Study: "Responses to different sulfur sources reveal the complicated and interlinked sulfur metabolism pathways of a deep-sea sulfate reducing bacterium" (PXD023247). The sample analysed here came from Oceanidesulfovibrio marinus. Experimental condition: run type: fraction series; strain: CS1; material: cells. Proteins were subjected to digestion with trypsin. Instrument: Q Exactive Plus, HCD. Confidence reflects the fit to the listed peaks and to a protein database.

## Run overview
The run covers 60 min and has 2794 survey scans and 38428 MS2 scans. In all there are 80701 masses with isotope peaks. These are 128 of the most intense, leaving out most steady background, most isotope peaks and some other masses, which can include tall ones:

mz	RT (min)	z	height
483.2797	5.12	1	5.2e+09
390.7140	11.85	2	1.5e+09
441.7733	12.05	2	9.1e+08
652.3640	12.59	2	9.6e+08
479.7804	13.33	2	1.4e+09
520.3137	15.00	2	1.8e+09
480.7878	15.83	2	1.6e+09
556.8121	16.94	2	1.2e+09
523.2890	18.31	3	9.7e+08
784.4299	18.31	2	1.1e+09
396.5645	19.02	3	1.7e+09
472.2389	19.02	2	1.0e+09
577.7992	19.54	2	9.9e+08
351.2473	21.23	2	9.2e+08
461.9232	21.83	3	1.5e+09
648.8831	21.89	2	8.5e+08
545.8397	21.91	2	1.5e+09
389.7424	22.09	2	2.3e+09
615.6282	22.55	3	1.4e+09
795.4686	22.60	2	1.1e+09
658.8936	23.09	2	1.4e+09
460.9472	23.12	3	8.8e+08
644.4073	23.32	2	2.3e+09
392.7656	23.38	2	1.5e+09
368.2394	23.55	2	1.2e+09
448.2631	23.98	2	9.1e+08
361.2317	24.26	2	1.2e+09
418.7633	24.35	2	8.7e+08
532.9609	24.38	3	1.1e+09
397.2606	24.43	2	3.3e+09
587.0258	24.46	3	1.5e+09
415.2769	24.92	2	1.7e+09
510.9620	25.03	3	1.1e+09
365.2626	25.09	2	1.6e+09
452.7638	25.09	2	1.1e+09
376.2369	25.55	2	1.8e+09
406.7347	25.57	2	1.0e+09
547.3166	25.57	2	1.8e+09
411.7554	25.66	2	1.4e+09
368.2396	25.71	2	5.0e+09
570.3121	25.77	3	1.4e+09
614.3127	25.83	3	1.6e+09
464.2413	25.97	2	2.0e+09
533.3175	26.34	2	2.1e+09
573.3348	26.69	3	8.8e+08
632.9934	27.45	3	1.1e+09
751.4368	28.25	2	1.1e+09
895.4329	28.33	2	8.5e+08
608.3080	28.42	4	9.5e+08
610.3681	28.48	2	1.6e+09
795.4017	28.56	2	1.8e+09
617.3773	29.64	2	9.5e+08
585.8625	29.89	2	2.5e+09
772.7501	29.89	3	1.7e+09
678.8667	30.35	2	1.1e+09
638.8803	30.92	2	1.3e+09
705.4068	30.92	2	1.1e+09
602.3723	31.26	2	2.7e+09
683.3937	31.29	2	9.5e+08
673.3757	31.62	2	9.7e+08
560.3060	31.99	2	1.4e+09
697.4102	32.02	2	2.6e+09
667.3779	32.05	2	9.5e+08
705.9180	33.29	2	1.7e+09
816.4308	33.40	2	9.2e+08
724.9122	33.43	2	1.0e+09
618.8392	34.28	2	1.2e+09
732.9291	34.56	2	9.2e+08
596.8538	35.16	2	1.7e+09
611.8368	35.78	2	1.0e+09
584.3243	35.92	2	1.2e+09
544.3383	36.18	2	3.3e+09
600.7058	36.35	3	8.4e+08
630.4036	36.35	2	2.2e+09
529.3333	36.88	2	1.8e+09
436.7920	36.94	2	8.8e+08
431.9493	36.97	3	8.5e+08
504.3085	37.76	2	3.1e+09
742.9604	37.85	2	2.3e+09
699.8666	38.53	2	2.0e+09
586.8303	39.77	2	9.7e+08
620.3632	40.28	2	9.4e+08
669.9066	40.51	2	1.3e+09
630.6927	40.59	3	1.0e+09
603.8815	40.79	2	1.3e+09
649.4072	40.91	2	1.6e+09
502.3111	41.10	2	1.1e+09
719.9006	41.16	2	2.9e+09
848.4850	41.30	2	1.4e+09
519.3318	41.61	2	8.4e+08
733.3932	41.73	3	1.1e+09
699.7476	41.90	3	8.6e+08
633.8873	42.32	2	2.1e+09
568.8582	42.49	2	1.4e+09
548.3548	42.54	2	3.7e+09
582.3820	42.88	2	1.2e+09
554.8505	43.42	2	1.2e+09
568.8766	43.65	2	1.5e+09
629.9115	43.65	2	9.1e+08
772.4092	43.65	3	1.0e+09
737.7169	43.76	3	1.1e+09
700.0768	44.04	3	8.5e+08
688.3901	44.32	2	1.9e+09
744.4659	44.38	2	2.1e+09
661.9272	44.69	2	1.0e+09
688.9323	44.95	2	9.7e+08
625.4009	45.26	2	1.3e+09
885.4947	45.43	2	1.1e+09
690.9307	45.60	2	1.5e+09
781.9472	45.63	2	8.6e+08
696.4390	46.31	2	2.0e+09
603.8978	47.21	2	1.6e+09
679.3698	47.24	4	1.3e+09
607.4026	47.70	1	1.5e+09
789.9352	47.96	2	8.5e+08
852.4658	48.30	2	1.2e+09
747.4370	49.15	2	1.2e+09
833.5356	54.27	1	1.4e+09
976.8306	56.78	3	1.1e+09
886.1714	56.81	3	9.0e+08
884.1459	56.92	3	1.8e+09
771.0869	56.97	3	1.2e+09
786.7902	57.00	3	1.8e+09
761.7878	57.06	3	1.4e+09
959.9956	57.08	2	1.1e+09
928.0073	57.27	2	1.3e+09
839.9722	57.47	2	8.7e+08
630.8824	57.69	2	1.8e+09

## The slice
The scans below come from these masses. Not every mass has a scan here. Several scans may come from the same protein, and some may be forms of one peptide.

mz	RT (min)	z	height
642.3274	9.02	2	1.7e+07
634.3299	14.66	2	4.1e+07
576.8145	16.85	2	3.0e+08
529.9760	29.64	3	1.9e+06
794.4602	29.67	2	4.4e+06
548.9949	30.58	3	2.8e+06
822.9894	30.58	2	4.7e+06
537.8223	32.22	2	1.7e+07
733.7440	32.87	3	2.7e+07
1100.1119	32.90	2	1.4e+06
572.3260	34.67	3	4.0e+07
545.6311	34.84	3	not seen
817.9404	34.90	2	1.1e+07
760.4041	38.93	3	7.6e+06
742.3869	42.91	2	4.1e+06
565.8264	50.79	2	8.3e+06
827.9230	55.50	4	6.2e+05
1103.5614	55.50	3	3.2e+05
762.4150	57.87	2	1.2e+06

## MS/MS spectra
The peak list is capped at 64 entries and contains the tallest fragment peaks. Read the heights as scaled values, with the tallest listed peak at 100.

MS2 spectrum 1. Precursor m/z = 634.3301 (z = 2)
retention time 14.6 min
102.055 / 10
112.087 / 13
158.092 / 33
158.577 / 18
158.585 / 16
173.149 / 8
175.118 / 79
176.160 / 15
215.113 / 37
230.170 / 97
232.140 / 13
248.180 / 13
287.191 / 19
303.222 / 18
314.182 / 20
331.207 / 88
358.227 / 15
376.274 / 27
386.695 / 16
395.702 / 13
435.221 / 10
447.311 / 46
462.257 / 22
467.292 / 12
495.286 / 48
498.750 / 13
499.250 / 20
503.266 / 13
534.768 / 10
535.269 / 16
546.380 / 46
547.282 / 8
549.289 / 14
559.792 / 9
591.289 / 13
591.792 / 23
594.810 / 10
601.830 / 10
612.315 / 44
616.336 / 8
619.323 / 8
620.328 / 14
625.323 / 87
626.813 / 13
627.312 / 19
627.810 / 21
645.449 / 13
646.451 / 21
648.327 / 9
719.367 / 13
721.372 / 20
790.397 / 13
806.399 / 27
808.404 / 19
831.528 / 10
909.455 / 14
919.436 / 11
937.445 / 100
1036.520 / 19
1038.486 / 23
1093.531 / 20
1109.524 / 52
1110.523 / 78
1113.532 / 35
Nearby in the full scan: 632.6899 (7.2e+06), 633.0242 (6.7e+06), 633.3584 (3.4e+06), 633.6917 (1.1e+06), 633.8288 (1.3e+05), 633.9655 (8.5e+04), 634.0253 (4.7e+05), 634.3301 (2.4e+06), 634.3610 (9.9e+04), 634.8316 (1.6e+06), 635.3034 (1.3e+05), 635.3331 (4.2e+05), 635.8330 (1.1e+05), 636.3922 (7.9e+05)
Fragment annotation: 175.12 y1 +R, 232.14 y2 +G, 331.21 y3 +V, 547.28 y5 +SE, 648.33 y6 +T, 719.37 y7 +A, 806.40 y8 +S, 462.26 b2 +(tmt)-TM, 549.29 b3 +S, 620.33 b4 +A, 721.37 b5 +T, 808.40 b6 +S, 937.45 b7 +E, 1036.52 b8 +V, 1093.53 b9 +G, 158.09 y1-NH3, 215.11 y2-NH3, 314.18 y3-NH3, 790.40 b6-H2O, 919.44 b7-H2O, 303.22 a1, 909.46 a7, 625.32 prec-H2O^2, 102.06 Imm-E, 112.09 Imm-R-NH3, 230.17 cleaved tag
Leading candidate: (tmt)-TMSATSEVGR [99%]

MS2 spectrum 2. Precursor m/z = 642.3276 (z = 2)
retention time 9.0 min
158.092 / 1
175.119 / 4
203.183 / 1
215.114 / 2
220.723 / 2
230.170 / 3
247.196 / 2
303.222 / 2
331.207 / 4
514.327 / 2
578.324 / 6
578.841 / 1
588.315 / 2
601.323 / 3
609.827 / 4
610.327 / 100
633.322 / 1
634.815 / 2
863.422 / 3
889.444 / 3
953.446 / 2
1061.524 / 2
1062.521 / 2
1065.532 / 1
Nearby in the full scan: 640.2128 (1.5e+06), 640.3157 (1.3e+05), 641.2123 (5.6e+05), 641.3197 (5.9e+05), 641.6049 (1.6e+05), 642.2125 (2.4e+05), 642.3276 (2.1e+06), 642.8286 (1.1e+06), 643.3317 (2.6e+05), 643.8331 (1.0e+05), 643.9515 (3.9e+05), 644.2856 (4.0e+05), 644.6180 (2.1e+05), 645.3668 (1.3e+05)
Against scan 1, this peptide measures about 15.99 Da heavier. Recurring here: scan 1's y1 and y3. Moved by the same mass: that scan's b7 to 953.45.
Fragment annotation: 175.12 y1 +R, 331.21 y3 +VG, 953.45 b7, 158.09 y1-NH3, 215.11 y2-NH3, 889.44 b7-CH4SO, 303.22 a1, 610.33 prec-CH4SO^2, 633.32 prec-H2O^2, 230.17 cleaved tag
Leading candidate: (tmt)-TM(ox)SATSEVGR [60%]

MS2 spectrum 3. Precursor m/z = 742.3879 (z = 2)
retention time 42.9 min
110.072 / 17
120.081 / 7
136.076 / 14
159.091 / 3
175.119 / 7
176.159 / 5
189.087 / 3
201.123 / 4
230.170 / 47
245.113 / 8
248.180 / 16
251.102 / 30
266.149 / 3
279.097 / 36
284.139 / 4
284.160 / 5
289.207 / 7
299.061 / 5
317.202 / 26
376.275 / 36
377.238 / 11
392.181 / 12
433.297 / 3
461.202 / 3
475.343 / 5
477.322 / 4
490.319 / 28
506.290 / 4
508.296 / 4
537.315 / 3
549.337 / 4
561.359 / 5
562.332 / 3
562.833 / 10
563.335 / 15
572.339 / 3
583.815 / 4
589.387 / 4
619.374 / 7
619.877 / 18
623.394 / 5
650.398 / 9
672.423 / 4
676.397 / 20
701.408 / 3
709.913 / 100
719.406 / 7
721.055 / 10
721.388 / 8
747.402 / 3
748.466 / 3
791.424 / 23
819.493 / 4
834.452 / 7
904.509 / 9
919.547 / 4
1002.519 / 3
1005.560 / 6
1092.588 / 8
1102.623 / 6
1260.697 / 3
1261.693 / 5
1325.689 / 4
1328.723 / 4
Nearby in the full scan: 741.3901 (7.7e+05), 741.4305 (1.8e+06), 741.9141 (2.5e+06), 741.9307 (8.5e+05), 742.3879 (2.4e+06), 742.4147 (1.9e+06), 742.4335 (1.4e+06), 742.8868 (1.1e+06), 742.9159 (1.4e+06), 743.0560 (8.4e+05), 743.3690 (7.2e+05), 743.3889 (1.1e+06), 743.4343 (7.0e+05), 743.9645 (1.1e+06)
Fragment annotation: 376.28 y1 +K(tmt), 490.32 y2 +N, 676.40 y3 +W, 791.42 y4 +D, 904.51 y5 +L, 1005.56 y6 +T, 1092.59 y7 +S, 279.10 b2 +DY, 392.18 b3 +L, 461.20 b4-H2O, 251.10 a2, 136.08 Imm-Y, 159.09 Imm-W, 230.17 cleaved tag
Leading candidate: DYLSTLDWNK(tmt) [99%]

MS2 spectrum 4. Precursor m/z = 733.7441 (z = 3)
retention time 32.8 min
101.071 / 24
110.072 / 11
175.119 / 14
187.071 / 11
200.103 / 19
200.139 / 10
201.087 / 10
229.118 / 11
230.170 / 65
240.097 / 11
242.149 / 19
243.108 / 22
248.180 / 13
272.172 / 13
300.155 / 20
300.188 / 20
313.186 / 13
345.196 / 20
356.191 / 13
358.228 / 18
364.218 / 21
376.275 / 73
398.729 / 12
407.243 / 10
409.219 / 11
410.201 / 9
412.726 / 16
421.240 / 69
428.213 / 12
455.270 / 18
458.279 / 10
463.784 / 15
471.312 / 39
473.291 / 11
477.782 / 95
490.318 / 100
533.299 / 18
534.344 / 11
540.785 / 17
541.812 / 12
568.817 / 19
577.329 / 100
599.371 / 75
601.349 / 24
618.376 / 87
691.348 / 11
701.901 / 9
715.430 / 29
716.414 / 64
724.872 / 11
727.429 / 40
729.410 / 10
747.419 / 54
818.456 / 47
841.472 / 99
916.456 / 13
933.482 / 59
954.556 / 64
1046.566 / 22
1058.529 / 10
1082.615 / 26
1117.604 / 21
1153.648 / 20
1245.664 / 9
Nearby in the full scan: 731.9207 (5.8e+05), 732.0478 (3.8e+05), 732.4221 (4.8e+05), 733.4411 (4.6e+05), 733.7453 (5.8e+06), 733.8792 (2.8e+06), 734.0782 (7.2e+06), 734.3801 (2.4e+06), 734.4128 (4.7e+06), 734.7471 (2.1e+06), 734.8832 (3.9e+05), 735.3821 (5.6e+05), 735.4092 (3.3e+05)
Fragment annotation: 376.28 y1 +K(tmt), 490.32 y2 +N, 618.38 y3 +Q, 747.42 y4 +E, 818.46 y5 +A, 933.48 y6 +D, 1046.57 y7 +L, 1117.60 y8 +A, 1245.66 y9 +Q, 358.23 b1 +(tmt)-Q, 471.31 b2 +L, 599.37 b3 +Q, 727.43 b4 +Q, 841.47 b5 +N, 954.56 b6 +I, 1082.62 b7 +Q, 1153.65 b8 +A, 473.29 y2-NH3, 601.35 y3-NH3, 729.41 y4-H2O, 916.46 y6-NH3, 187.07 internal DA, 200.10 internal QA, 201.09 internal AE, 229.12 internal LD, 242.15 internal LQ, 243.11 internal QN, 300.16 internal ALD, 313.19 internal IQA, 356.19 internal QNI, 428.21 internal QALD, 101.07 Imm-Q, 230.17 cleaved tag
Leading candidate: (tmt)-QLQQNIQALDAEQNK(tmt) [99%]

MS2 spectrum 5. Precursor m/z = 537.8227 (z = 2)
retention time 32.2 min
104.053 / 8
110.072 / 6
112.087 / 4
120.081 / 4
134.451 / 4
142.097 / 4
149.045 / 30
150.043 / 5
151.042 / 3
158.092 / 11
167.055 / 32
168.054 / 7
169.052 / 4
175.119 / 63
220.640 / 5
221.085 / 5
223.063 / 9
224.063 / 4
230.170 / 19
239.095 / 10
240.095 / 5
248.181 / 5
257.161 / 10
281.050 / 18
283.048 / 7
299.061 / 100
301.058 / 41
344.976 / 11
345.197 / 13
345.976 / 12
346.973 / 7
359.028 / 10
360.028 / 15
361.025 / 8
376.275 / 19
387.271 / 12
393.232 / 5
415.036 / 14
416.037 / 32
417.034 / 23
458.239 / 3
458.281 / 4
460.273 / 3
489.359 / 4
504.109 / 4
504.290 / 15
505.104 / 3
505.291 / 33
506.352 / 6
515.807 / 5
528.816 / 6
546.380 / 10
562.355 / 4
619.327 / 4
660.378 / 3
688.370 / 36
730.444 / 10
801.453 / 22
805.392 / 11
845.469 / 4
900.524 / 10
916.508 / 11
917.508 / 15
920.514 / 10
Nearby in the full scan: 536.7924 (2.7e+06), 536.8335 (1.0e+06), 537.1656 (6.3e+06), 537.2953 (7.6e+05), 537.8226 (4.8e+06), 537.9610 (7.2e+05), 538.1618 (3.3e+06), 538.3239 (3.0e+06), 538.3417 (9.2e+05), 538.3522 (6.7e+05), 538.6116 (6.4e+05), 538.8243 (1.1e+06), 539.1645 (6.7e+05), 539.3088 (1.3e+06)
Fragment annotation: 175.12 y1 +R, 387.27 y3 +IV, 730.44 y6 +LTE, 345.20 b1 +(tmt)-D, 458.28 b2 +L, 688.37 b4 +TE, 801.45 b5 +I, 900.52 b6 +V, 158.09 y1-NH3, 257.16 y2-NH3, 660.38 a4, 528.82 prec-H2O^2, 112.09 Imm-R-NH3, 230.17 cleaved tag
Leading candidate: (tmt)-DLTEIVR [95%]

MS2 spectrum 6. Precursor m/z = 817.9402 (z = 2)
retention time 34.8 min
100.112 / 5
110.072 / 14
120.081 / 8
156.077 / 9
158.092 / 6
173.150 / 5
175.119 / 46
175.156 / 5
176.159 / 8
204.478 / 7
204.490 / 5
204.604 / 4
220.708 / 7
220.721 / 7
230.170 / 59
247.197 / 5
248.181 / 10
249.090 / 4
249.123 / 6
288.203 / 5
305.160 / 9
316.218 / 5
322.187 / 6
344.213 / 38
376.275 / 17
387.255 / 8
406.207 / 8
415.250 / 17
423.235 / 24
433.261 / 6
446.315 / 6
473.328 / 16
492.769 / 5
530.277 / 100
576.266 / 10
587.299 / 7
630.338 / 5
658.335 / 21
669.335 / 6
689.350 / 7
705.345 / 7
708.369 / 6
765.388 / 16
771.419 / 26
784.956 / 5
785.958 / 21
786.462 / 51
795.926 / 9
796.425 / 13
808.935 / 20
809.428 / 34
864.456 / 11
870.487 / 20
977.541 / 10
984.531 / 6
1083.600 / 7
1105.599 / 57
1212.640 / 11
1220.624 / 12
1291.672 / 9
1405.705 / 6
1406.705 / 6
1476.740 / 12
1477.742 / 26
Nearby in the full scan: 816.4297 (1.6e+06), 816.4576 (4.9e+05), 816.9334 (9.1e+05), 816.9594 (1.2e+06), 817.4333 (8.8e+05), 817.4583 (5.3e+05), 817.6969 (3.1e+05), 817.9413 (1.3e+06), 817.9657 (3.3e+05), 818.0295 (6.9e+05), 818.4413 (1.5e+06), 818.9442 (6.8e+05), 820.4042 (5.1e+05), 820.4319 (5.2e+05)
Fragment annotation: 175.12 y1 +R, 322.19 y2 +F, 423.24 y3 +T, 708.37 y6 +GVE, 765.39 y7 +G, 864.46 y8 +V, 977.54 y9 +L, 1105.60 y11 +GA, 1220.62 y12 +D, 1291.67 y13 +A, 344.21 b1 +(tmt)-N, 415.25 b2 +A, 530.28 b3 +D, 587.30 b4 +G, 658.34 b5 +A, 771.42 b6 +L, 870.49 b7 +V, 984.53 b9 +GG, 1083.60 b10 +V, 1212.64 b11 +E, 158.09 y1-NH3, 305.16 y2-NH3, 406.21 y3-NH3, 316.22 a1, 387.26 a2, 630.34 a5, 808.94 prec-H2O^2, 809.43 prec-NH3^2, 249.12 internal TF, 120.08 Imm-F, 230.17 cleaved tag
Leading candidate: (tmt)-NADGALVGGVETFR [99%]

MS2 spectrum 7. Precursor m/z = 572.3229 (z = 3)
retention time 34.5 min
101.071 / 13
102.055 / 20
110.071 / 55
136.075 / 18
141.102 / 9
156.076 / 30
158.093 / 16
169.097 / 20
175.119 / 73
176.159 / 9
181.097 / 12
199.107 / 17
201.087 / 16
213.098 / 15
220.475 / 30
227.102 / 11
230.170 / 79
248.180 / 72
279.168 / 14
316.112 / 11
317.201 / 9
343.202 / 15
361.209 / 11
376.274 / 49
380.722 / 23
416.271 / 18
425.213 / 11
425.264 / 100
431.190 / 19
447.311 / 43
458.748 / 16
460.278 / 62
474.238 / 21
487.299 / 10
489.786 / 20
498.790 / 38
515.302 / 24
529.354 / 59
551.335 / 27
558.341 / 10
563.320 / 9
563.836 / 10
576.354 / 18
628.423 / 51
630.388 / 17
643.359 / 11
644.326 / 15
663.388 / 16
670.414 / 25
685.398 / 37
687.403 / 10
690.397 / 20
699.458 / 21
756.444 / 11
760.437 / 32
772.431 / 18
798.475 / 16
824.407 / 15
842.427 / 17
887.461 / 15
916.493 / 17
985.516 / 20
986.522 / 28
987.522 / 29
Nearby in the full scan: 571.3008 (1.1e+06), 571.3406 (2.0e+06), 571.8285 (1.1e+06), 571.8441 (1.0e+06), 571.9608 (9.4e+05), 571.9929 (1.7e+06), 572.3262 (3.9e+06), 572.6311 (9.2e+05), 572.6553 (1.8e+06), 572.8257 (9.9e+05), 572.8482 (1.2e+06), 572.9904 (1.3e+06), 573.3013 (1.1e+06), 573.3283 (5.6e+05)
Fragment annotation: 175.12 y1 +R, 487.30 y4 +QAL, 685.40 y6 +PT, 343.20 y6^2, 772.43 y7 +S, 887.46 y8 +D, 317.20 b1 +(tmt)-S, 416.27 b2 +V, 529.35 b3 +L, 628.42 b4 +V, 699.46 b5 +A, 158.09 y1-NH3, 316.11 internal AED, 101.07 Imm-Q, 102.06 Imm-E, 230.17 cleaved tag
Leading candidate: (tmt)-SVLVAEDSPTQALR [99%]

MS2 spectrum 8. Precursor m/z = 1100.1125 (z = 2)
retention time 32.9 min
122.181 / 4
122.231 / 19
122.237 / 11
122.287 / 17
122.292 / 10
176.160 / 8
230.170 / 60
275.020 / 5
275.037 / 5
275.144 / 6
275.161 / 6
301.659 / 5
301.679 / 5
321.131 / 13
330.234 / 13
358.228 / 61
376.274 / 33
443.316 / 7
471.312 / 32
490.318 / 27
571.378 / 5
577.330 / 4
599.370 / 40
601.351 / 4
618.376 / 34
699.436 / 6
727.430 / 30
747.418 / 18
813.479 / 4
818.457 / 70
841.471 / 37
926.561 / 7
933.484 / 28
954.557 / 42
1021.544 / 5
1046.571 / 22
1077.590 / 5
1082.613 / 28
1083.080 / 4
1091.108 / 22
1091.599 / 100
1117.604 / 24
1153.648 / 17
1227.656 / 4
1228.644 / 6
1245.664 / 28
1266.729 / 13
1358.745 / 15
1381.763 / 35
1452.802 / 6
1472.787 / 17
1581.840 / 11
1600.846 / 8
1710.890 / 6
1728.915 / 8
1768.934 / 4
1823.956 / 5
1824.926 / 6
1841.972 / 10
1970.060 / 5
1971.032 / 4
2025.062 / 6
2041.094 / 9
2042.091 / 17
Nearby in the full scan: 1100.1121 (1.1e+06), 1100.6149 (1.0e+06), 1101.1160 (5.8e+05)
Same neutral mass as scan 4, at another charge and at about the same time. Recurring here: scan 4's y2, y3, y4, y5, y6, y7, y8 and y9.
Fragment annotation: 376.27 y1 +K(tmt), 490.32 y2 +N, 618.38 y3 +Q, 747.42 y4 +E, 818.46 y5 +A, 933.48 y6 +D, 1046.57 y7 +L, 1117.60 y8 +A, 1245.66 y9 +Q, 1358.75 y10 +I, 1472.79 y11 +N, 1600.85 y12 +Q, 1728.92 y13 +Q, 358.23 b1 +(tmt)-Q, 471.31 b2 +L, 599.37 b3 +Q, 727.43 b4 +Q, 841.47 b5 +N, 954.56 b6 +I, 1082.61 b7 +Q, 1153.65 b8 +A, 1266.73 b9 +L, 1381.76 b10 +D, 1452.80 b11 +A, 1581.84 b12 +E, 1823.96 b14 +QN, 601.35 y3-NH3, 1227.66 y9-H2O, 1228.64 y9-NH3, 1710.89 y13-H2O, 330.23 a1, 443.32 a2, 571.38 a3, 699.44 a4, 813.48 a5, 926.56 a6, 1091.11 prec-H2O^2, 1091.60 prec-NH3^2, 230.17 cleaved tag
Leading candidate: (tmt)-QLQQNIQALDAEQNK(tmt) [99%]

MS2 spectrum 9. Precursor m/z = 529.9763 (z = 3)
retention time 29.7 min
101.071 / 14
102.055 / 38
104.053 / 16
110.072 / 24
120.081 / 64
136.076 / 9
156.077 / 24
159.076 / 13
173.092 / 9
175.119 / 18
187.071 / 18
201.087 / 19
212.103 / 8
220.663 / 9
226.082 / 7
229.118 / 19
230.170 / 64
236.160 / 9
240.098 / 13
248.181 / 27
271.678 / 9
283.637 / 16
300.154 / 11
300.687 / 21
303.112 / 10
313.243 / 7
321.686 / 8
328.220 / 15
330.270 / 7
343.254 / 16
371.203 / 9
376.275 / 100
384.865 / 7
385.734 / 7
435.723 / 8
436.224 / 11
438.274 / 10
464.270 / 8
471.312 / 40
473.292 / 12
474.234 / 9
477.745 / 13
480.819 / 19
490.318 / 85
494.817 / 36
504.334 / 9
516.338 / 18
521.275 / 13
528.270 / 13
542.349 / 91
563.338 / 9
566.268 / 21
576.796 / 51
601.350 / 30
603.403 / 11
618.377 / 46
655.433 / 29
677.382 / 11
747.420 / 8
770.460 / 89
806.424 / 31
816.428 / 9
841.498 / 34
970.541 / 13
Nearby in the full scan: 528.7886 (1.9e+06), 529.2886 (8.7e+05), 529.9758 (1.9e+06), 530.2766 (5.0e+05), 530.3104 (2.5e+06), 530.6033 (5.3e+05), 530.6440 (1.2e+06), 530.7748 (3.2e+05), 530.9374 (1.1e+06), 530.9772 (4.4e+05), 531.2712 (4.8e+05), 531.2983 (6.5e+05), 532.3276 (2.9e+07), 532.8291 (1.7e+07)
Relative to scan 8, the neutral mass is about 611.30 Da lighter. The peaks in common include scan 8's y1, y2, y3 and y4. Shifted by that mass: that scan's b6 to 343.25 (b1 here), b7 to 471.31 (b2 here), b8 to 542.35 (b3 here), b9 to 655.43 (b4 here), b10 to 770.46 (b5 here).
Fragment annotation: 376.28 y1 +K(tmt), 490.32 y2 +N, 618.38 y3 +Q, 747.42 y4 +E, 343.25 b1 +(tmt)-I, 471.31 b2 +Q, 542.35 b3 +A, 655.43 b4 +L, 770.46 b5 +D, 841.50 b6 +A, 970.54 b7 +E, 473.29 y2-NH3, 601.35 y3-NH3, 159.08 internal DA-CO, 173.09 internal AE-CO, 187.07 internal DA, 201.09 internal AE, 229.12 internal LD, 300.15 internal ALD, 101.07 Imm-Q, 102.06 Imm-E, 230.17 cleaved tag
Leading candidate: (tmt)-IQALDAEQNK(tmt) [99%]

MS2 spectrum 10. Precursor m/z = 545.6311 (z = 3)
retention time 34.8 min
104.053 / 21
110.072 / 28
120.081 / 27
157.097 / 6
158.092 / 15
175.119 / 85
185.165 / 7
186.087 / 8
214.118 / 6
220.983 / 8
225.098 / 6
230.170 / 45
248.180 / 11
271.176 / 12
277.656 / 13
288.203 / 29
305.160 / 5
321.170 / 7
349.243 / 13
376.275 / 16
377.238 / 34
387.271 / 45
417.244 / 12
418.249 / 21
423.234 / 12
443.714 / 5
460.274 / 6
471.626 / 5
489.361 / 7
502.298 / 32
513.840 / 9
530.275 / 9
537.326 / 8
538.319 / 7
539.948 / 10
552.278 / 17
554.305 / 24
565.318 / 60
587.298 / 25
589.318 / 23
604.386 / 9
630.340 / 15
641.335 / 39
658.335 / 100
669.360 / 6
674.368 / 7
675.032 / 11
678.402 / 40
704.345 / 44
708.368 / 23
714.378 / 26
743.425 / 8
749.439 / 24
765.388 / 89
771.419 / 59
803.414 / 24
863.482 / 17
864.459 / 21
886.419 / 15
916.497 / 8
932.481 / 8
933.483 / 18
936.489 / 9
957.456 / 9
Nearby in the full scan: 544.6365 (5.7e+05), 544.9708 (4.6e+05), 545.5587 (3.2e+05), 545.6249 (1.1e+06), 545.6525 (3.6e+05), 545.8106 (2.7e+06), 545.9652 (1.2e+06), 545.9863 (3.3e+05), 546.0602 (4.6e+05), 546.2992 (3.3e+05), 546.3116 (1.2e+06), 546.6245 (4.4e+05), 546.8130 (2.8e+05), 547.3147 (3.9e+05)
The same neutral mass as scan 6, in a different charge state and at about the same time. Recurring here: scan 6's b4, b5, b6, y1, y3, y6, y7 and y8.
Fragment annotation: 175.12 y1 +R, 423.23 y3 +TF, 552.28 y4 +E, 708.37 y6 +GV, 765.39 y7 +G, 864.46 y8 +V, 530.28 b3 +(tmt)-NAD, 587.30 b4 +G, 658.34 b5 +A, 771.42 b6 +L, 158.09 y1-NH3, 305.16 y2-NH3, 630.34 a5, 743.43 a6, 539.95 prec-NH3^3, 214.12 internal VGG, 120.08 Imm-F, 230.17 cleaved tag
Leading candidate: (tmt)-NADGALVGGVETFR [99%]

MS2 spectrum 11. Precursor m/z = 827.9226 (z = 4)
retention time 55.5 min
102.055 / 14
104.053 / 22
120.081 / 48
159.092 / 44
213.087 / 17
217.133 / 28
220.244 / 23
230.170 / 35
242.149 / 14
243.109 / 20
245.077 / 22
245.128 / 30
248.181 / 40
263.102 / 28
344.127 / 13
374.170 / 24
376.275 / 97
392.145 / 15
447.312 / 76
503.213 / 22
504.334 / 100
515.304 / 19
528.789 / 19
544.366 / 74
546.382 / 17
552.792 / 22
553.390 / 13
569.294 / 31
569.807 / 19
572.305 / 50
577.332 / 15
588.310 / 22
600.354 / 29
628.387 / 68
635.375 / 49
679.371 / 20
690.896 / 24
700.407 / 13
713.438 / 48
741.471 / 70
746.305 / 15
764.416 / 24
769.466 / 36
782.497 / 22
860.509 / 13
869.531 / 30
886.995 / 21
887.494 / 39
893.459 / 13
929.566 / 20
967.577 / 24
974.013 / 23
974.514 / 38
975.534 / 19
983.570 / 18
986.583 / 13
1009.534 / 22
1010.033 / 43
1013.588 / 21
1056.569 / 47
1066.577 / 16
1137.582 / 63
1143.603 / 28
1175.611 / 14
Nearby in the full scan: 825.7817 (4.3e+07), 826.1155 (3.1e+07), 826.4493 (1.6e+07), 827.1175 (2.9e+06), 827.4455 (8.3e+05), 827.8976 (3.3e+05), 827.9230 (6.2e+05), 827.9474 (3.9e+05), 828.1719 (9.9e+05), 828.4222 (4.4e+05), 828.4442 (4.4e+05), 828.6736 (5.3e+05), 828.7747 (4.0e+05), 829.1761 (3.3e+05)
Fragment annotation: 376.28 y1 +K(tmt), 447.31 y2 +A, 504.33 y3 +G, 635.38 y4 +M, 764.42 y5 +E, 893.46 y6 +E, 1137.58 y8 +PF, 569.29 y8^2, 515.30 b3 +(tmt)-GEV, 628.39 b4 +L, 741.47 b5 +I, 869.53 b6 +Q, 983.57 b7 +N, 1143.60 b8 +C(cam), 374.17 internal PFE, 503.21 internal PFEE, 102.06 Imm-E, 104.05 Imm-M, 120.08 Imm-F, 230.17 cleaved tag
Leading candidate: (tmt)-GEVLIQNC(cam)PVDSM(ox)EAVLAPFEEMGAK(tmt) [99%]

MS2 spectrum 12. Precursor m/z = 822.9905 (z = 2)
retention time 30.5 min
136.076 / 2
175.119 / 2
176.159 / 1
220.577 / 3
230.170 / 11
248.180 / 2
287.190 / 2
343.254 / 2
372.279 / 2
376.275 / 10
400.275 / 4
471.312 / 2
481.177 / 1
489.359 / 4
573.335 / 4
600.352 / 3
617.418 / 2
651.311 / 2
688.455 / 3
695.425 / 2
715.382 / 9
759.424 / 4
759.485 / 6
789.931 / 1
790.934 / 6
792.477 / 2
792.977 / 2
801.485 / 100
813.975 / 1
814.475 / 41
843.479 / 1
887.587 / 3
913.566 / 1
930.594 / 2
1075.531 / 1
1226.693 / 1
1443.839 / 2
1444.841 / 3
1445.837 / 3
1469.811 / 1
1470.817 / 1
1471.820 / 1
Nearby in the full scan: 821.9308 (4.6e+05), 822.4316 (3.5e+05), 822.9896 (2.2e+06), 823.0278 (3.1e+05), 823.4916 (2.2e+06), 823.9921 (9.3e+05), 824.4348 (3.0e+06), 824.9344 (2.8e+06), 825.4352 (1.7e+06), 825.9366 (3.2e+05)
Fragment annotation: 376.28 y1 +K(tmt), 617.42 y3 +LQ, 688.46 y4 +A, 759.49 y5 +A, 813.98 prec-H2O^2, 814.48 prec-NH3^2, 230.17 cleaved tag
Leading candidate: (tmt)-ALAEGNTAALQK(tmt) [85%]

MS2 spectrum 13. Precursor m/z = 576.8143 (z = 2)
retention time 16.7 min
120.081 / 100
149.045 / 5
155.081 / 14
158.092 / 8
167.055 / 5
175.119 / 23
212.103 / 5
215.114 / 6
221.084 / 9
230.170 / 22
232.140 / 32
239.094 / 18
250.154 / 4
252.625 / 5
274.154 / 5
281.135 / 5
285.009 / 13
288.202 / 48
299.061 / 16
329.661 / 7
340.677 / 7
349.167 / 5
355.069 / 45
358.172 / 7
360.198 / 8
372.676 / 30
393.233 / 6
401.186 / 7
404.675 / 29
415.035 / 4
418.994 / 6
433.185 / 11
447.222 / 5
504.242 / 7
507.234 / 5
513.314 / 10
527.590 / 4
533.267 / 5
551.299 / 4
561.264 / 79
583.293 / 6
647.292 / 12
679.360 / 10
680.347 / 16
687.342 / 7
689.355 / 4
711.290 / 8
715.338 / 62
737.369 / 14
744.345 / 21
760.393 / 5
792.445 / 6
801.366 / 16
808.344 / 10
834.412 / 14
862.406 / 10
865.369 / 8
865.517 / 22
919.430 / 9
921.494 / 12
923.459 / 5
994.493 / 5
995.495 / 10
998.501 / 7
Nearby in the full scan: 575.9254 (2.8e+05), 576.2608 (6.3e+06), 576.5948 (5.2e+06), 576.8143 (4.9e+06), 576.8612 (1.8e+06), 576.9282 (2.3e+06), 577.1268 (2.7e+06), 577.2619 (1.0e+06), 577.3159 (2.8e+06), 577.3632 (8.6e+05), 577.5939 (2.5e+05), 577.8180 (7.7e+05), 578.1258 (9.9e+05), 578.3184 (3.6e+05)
Fragment annotation: 175.12 y1 +R, 232.14 y2 +G, 689.36 y6, 760.39 y7 +A, 393.23 b1 +(tmt)-Y, 551.30 b3 +AS, 679.36 b4 +Q, 792.45 b5 +L, 921.49 b6 +E, 158.09 y1-NH3, 215.11 y2-NH3, 230.17 cleaved tag
Leading candidate: (tmt)-YASQLEGR [90%]

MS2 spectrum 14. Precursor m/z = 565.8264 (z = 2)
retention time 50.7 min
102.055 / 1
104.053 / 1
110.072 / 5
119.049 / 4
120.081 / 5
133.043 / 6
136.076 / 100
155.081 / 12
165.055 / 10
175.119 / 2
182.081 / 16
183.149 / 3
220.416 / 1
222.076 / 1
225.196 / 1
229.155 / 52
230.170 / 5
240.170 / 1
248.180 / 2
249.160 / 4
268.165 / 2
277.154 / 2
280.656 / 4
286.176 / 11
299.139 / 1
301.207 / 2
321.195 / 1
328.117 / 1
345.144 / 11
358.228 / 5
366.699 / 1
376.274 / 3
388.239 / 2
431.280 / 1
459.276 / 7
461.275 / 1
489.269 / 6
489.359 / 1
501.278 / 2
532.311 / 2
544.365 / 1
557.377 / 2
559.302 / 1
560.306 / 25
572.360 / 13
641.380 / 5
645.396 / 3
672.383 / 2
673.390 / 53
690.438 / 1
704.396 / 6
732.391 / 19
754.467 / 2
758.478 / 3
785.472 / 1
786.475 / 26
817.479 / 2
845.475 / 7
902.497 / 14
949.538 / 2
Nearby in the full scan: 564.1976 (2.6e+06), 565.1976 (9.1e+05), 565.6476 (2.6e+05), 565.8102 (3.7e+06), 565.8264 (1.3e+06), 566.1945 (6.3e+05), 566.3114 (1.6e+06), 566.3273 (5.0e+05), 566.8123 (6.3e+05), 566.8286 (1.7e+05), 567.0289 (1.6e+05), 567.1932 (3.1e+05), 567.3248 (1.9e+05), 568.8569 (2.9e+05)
Fragment annotation: 229.16 y2 +PL, 286.18 y3 +G, 301.21 b1 +(tmt)-A, 388.24 b2 +S, 459.28 b3 +A, 572.36 b4 +L, 732.39 b5 +C(cam), 845.48 b6 +L, 902.50 b7 +G, 268.17 y3-H2O, 431.28 a3, 544.37 a4, 704.40 a5, 817.48 a6, 133.04 Imm-C(cam), 230.17 cleaved tag
Leading candidate: (tmt)-ASALC(cam)LGPL [99%]

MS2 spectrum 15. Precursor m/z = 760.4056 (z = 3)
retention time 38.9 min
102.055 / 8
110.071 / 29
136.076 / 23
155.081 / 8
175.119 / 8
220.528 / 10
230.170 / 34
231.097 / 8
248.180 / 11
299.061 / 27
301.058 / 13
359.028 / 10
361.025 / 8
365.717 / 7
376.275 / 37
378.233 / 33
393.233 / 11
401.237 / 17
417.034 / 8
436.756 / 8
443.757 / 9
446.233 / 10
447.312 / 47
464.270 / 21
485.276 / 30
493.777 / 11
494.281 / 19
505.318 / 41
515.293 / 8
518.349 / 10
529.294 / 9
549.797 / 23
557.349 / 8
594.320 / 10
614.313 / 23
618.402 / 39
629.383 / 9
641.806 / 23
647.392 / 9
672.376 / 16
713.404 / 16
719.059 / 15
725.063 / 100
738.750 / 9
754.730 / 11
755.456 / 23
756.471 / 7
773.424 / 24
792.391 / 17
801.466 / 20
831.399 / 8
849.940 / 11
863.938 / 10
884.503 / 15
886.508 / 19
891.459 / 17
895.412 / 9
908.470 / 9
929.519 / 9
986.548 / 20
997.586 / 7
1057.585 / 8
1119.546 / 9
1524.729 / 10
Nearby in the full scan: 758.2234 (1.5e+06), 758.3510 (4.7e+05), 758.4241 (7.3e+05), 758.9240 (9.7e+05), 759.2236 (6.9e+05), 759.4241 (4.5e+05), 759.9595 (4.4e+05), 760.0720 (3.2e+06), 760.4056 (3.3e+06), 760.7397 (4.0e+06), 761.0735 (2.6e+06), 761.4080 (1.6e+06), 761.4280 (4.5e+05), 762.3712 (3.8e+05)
Fragment annotation: 376.28 y1 +K(tmt), 505.32 y2 +E, 618.40 y3 +L, 755.46 y4 +H, 378.23 y4^2, 884.50 y5 +E, 997.59 y6 +L, 908.47 y14^2, 393.23 b1 +(tmt)-Y, 464.27 b2 +A, 792.39 b5 +PC(cam)A, 891.46 b6 +V, 1119.55 b9 +GGN, 1524.73 b12 +YLE, 831.40 b13^2 +H, 754.73 prec-NH3^3, 102.06 Imm-E, 110.07 Imm-H, 136.08 Imm-Y, 230.17 cleaved tag
Leading candidate: (tmt)-YAPC(cam)AVGGNYLEHLEK(tmt) [99%]

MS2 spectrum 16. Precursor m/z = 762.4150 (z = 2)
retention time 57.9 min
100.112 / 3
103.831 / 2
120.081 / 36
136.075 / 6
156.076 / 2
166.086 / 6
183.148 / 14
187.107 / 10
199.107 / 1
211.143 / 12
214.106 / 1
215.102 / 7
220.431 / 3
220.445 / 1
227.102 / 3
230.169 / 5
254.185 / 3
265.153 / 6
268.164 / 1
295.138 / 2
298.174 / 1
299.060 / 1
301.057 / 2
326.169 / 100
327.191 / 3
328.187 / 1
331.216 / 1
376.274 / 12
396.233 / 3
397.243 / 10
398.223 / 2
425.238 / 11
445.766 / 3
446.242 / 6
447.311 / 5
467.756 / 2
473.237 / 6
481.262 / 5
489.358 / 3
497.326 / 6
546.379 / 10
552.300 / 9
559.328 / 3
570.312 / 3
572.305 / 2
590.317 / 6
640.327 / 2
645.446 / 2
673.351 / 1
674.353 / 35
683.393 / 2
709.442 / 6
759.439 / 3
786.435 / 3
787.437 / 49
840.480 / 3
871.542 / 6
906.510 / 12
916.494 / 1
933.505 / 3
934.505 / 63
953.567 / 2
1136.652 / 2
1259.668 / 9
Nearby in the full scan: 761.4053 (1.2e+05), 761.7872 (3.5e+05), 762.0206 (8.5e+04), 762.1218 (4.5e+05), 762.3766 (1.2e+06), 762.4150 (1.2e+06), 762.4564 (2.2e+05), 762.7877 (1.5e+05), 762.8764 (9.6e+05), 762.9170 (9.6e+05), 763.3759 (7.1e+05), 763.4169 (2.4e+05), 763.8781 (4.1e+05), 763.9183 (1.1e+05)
Fragment annotation: 166.09 y1 +F, 265.15 y2 +V, 590.32 y5 +PLD, 331.22 b1 +(tmt)-T, 446.24 b2 +D, 559.33 b3 +L, 674.35 b4 +D, 787.44 b5 +L, 934.51 b6 +F, 1259.67 b9 +PLD, 572.31 y5-H2O, 916.49 b6-H2O, 759.44 a5, 906.51 a6, 183.15 internal PL-CO, 187.11 internal DV-CO, 211.14 internal PL, 215.10 internal DV, 326.17 internal PLD, 328.19 internal LDV, 425.24 internal PLDV, 473.24 internal DLFP, 120.08 Imm-F, 230.17 cleaved tag
Leading candidate: (tmt)-TDLDLFPLDVF [99%]

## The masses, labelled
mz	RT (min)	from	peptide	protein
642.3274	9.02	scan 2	(tmt)-TM(ox)SATSEVGR (uncertain)	HAMP domain-containing protein (A0ABX6NCJ1), if the peptide is right
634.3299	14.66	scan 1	(tmt)-TMSATSEVGR	HAMP domain-containing protein (A0ABX6NCJ1)
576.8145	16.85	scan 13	(tmt)-YASQLEGR	purC
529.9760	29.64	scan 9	(tmt)-IQALDAEQNK(tmt)	HAMP domain-containing protein (A0ABX6NCJ1)
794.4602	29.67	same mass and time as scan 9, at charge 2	(tmt)-IQALDAEQNK(tmt)	HAMP domain-containing protein (A0ABX6NCJ1)
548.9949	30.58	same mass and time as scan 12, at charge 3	(tmt)-ALAEGNTAALQK(tmt)	Sensory/regulatory protein RpfC (A0A6P1ZMH7)
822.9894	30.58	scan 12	(tmt)-ALAEGNTAALQK(tmt)	Sensory/regulatory protein RpfC (A0A6P1ZMH7)
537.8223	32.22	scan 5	(tmt)-DLTEIVR	Fis family transcriptional regulator (A0A6P1ZC21)
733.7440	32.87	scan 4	(tmt)-QLQQNIQALDAEQNK(tmt)	HAMP domain-containing protein (A0ABX6NCJ1)
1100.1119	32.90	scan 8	(tmt)-QLQQNIQALDAEQNK(tmt)	HAMP domain-containing protein (A0ABX6NCJ1)
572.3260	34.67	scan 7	(tmt)-SVLVAEDSPTQALR	Sensory/regulatory protein RpfC (A0A6P1ZMH7)
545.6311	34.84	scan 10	(tmt)-NADGALVGGVETFR	Fis family transcriptional regulator (A0A6P1ZC21)
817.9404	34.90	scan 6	(tmt)-NADGALVGGVETFR	Fis family transcriptional regulator (A0A6P1ZC21)
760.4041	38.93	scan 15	(tmt)-YAPC(cam)AVGGNYLEHLEK(tmt)	Sensory/regulatory protein RpfC (A0A6P1ZMH7)
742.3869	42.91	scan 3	DYLSTLDWNK(tmt)	purC
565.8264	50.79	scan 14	(tmt)-ASALC(cam)LGPL	murA
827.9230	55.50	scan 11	(tmt)-GEVLIQNC(cam)PVDSM(ox)EAVLAPFEEMGAK(tmt)	murA
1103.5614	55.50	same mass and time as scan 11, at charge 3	(tmt)-GEVLIQNC(cam)PVDSM(ox)EAVLAPFEEMGAK(tmt)	murA
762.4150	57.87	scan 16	(tmt)-TDLDLFPLDVF	Sensory/regulatory protein RpfC (A0A6P1ZMH7)

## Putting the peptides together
- Scans 1, 4, 8 and 9: 3 peptides of HAMP domain-containing protein (E8L03_02695, A0ABX6NCJ1). These scans cover residues 106-120 and 610-619 of its 732 residues. Scan 2 may belong here too.
- Scans 3 and 13: 2 peptides of Phosphoribosylaminoimidazole-succinocarboxamide synthase (purC, A0ABX6NNK1). These scans cover residues 91-98 and 256-265 of its 298 residues.
- Scans 5, 6 and 10: 2 peptides of Fis family transcriptional regulator (DQK91_17260, A0A6P1ZC21). These scans cover residues 103-123 of its 462 residues.
- Scans 7, 12, 15 and 16: 4 peptides of Sensory/regulatory protein RpfC (DQK91_00785, A0A6P1ZMH7). These scans cover residues 15-28, 234-249, 375-385 and 931-942 of its 1008 residues.
- Scans 11 and 14: 2 peptides of UDP-N-acetylglucosamine 1-carboxyvinyltransferase (murA, A0ABX6NIE7). These scans cover residues 93-101 and 250-275 of its 420 residues.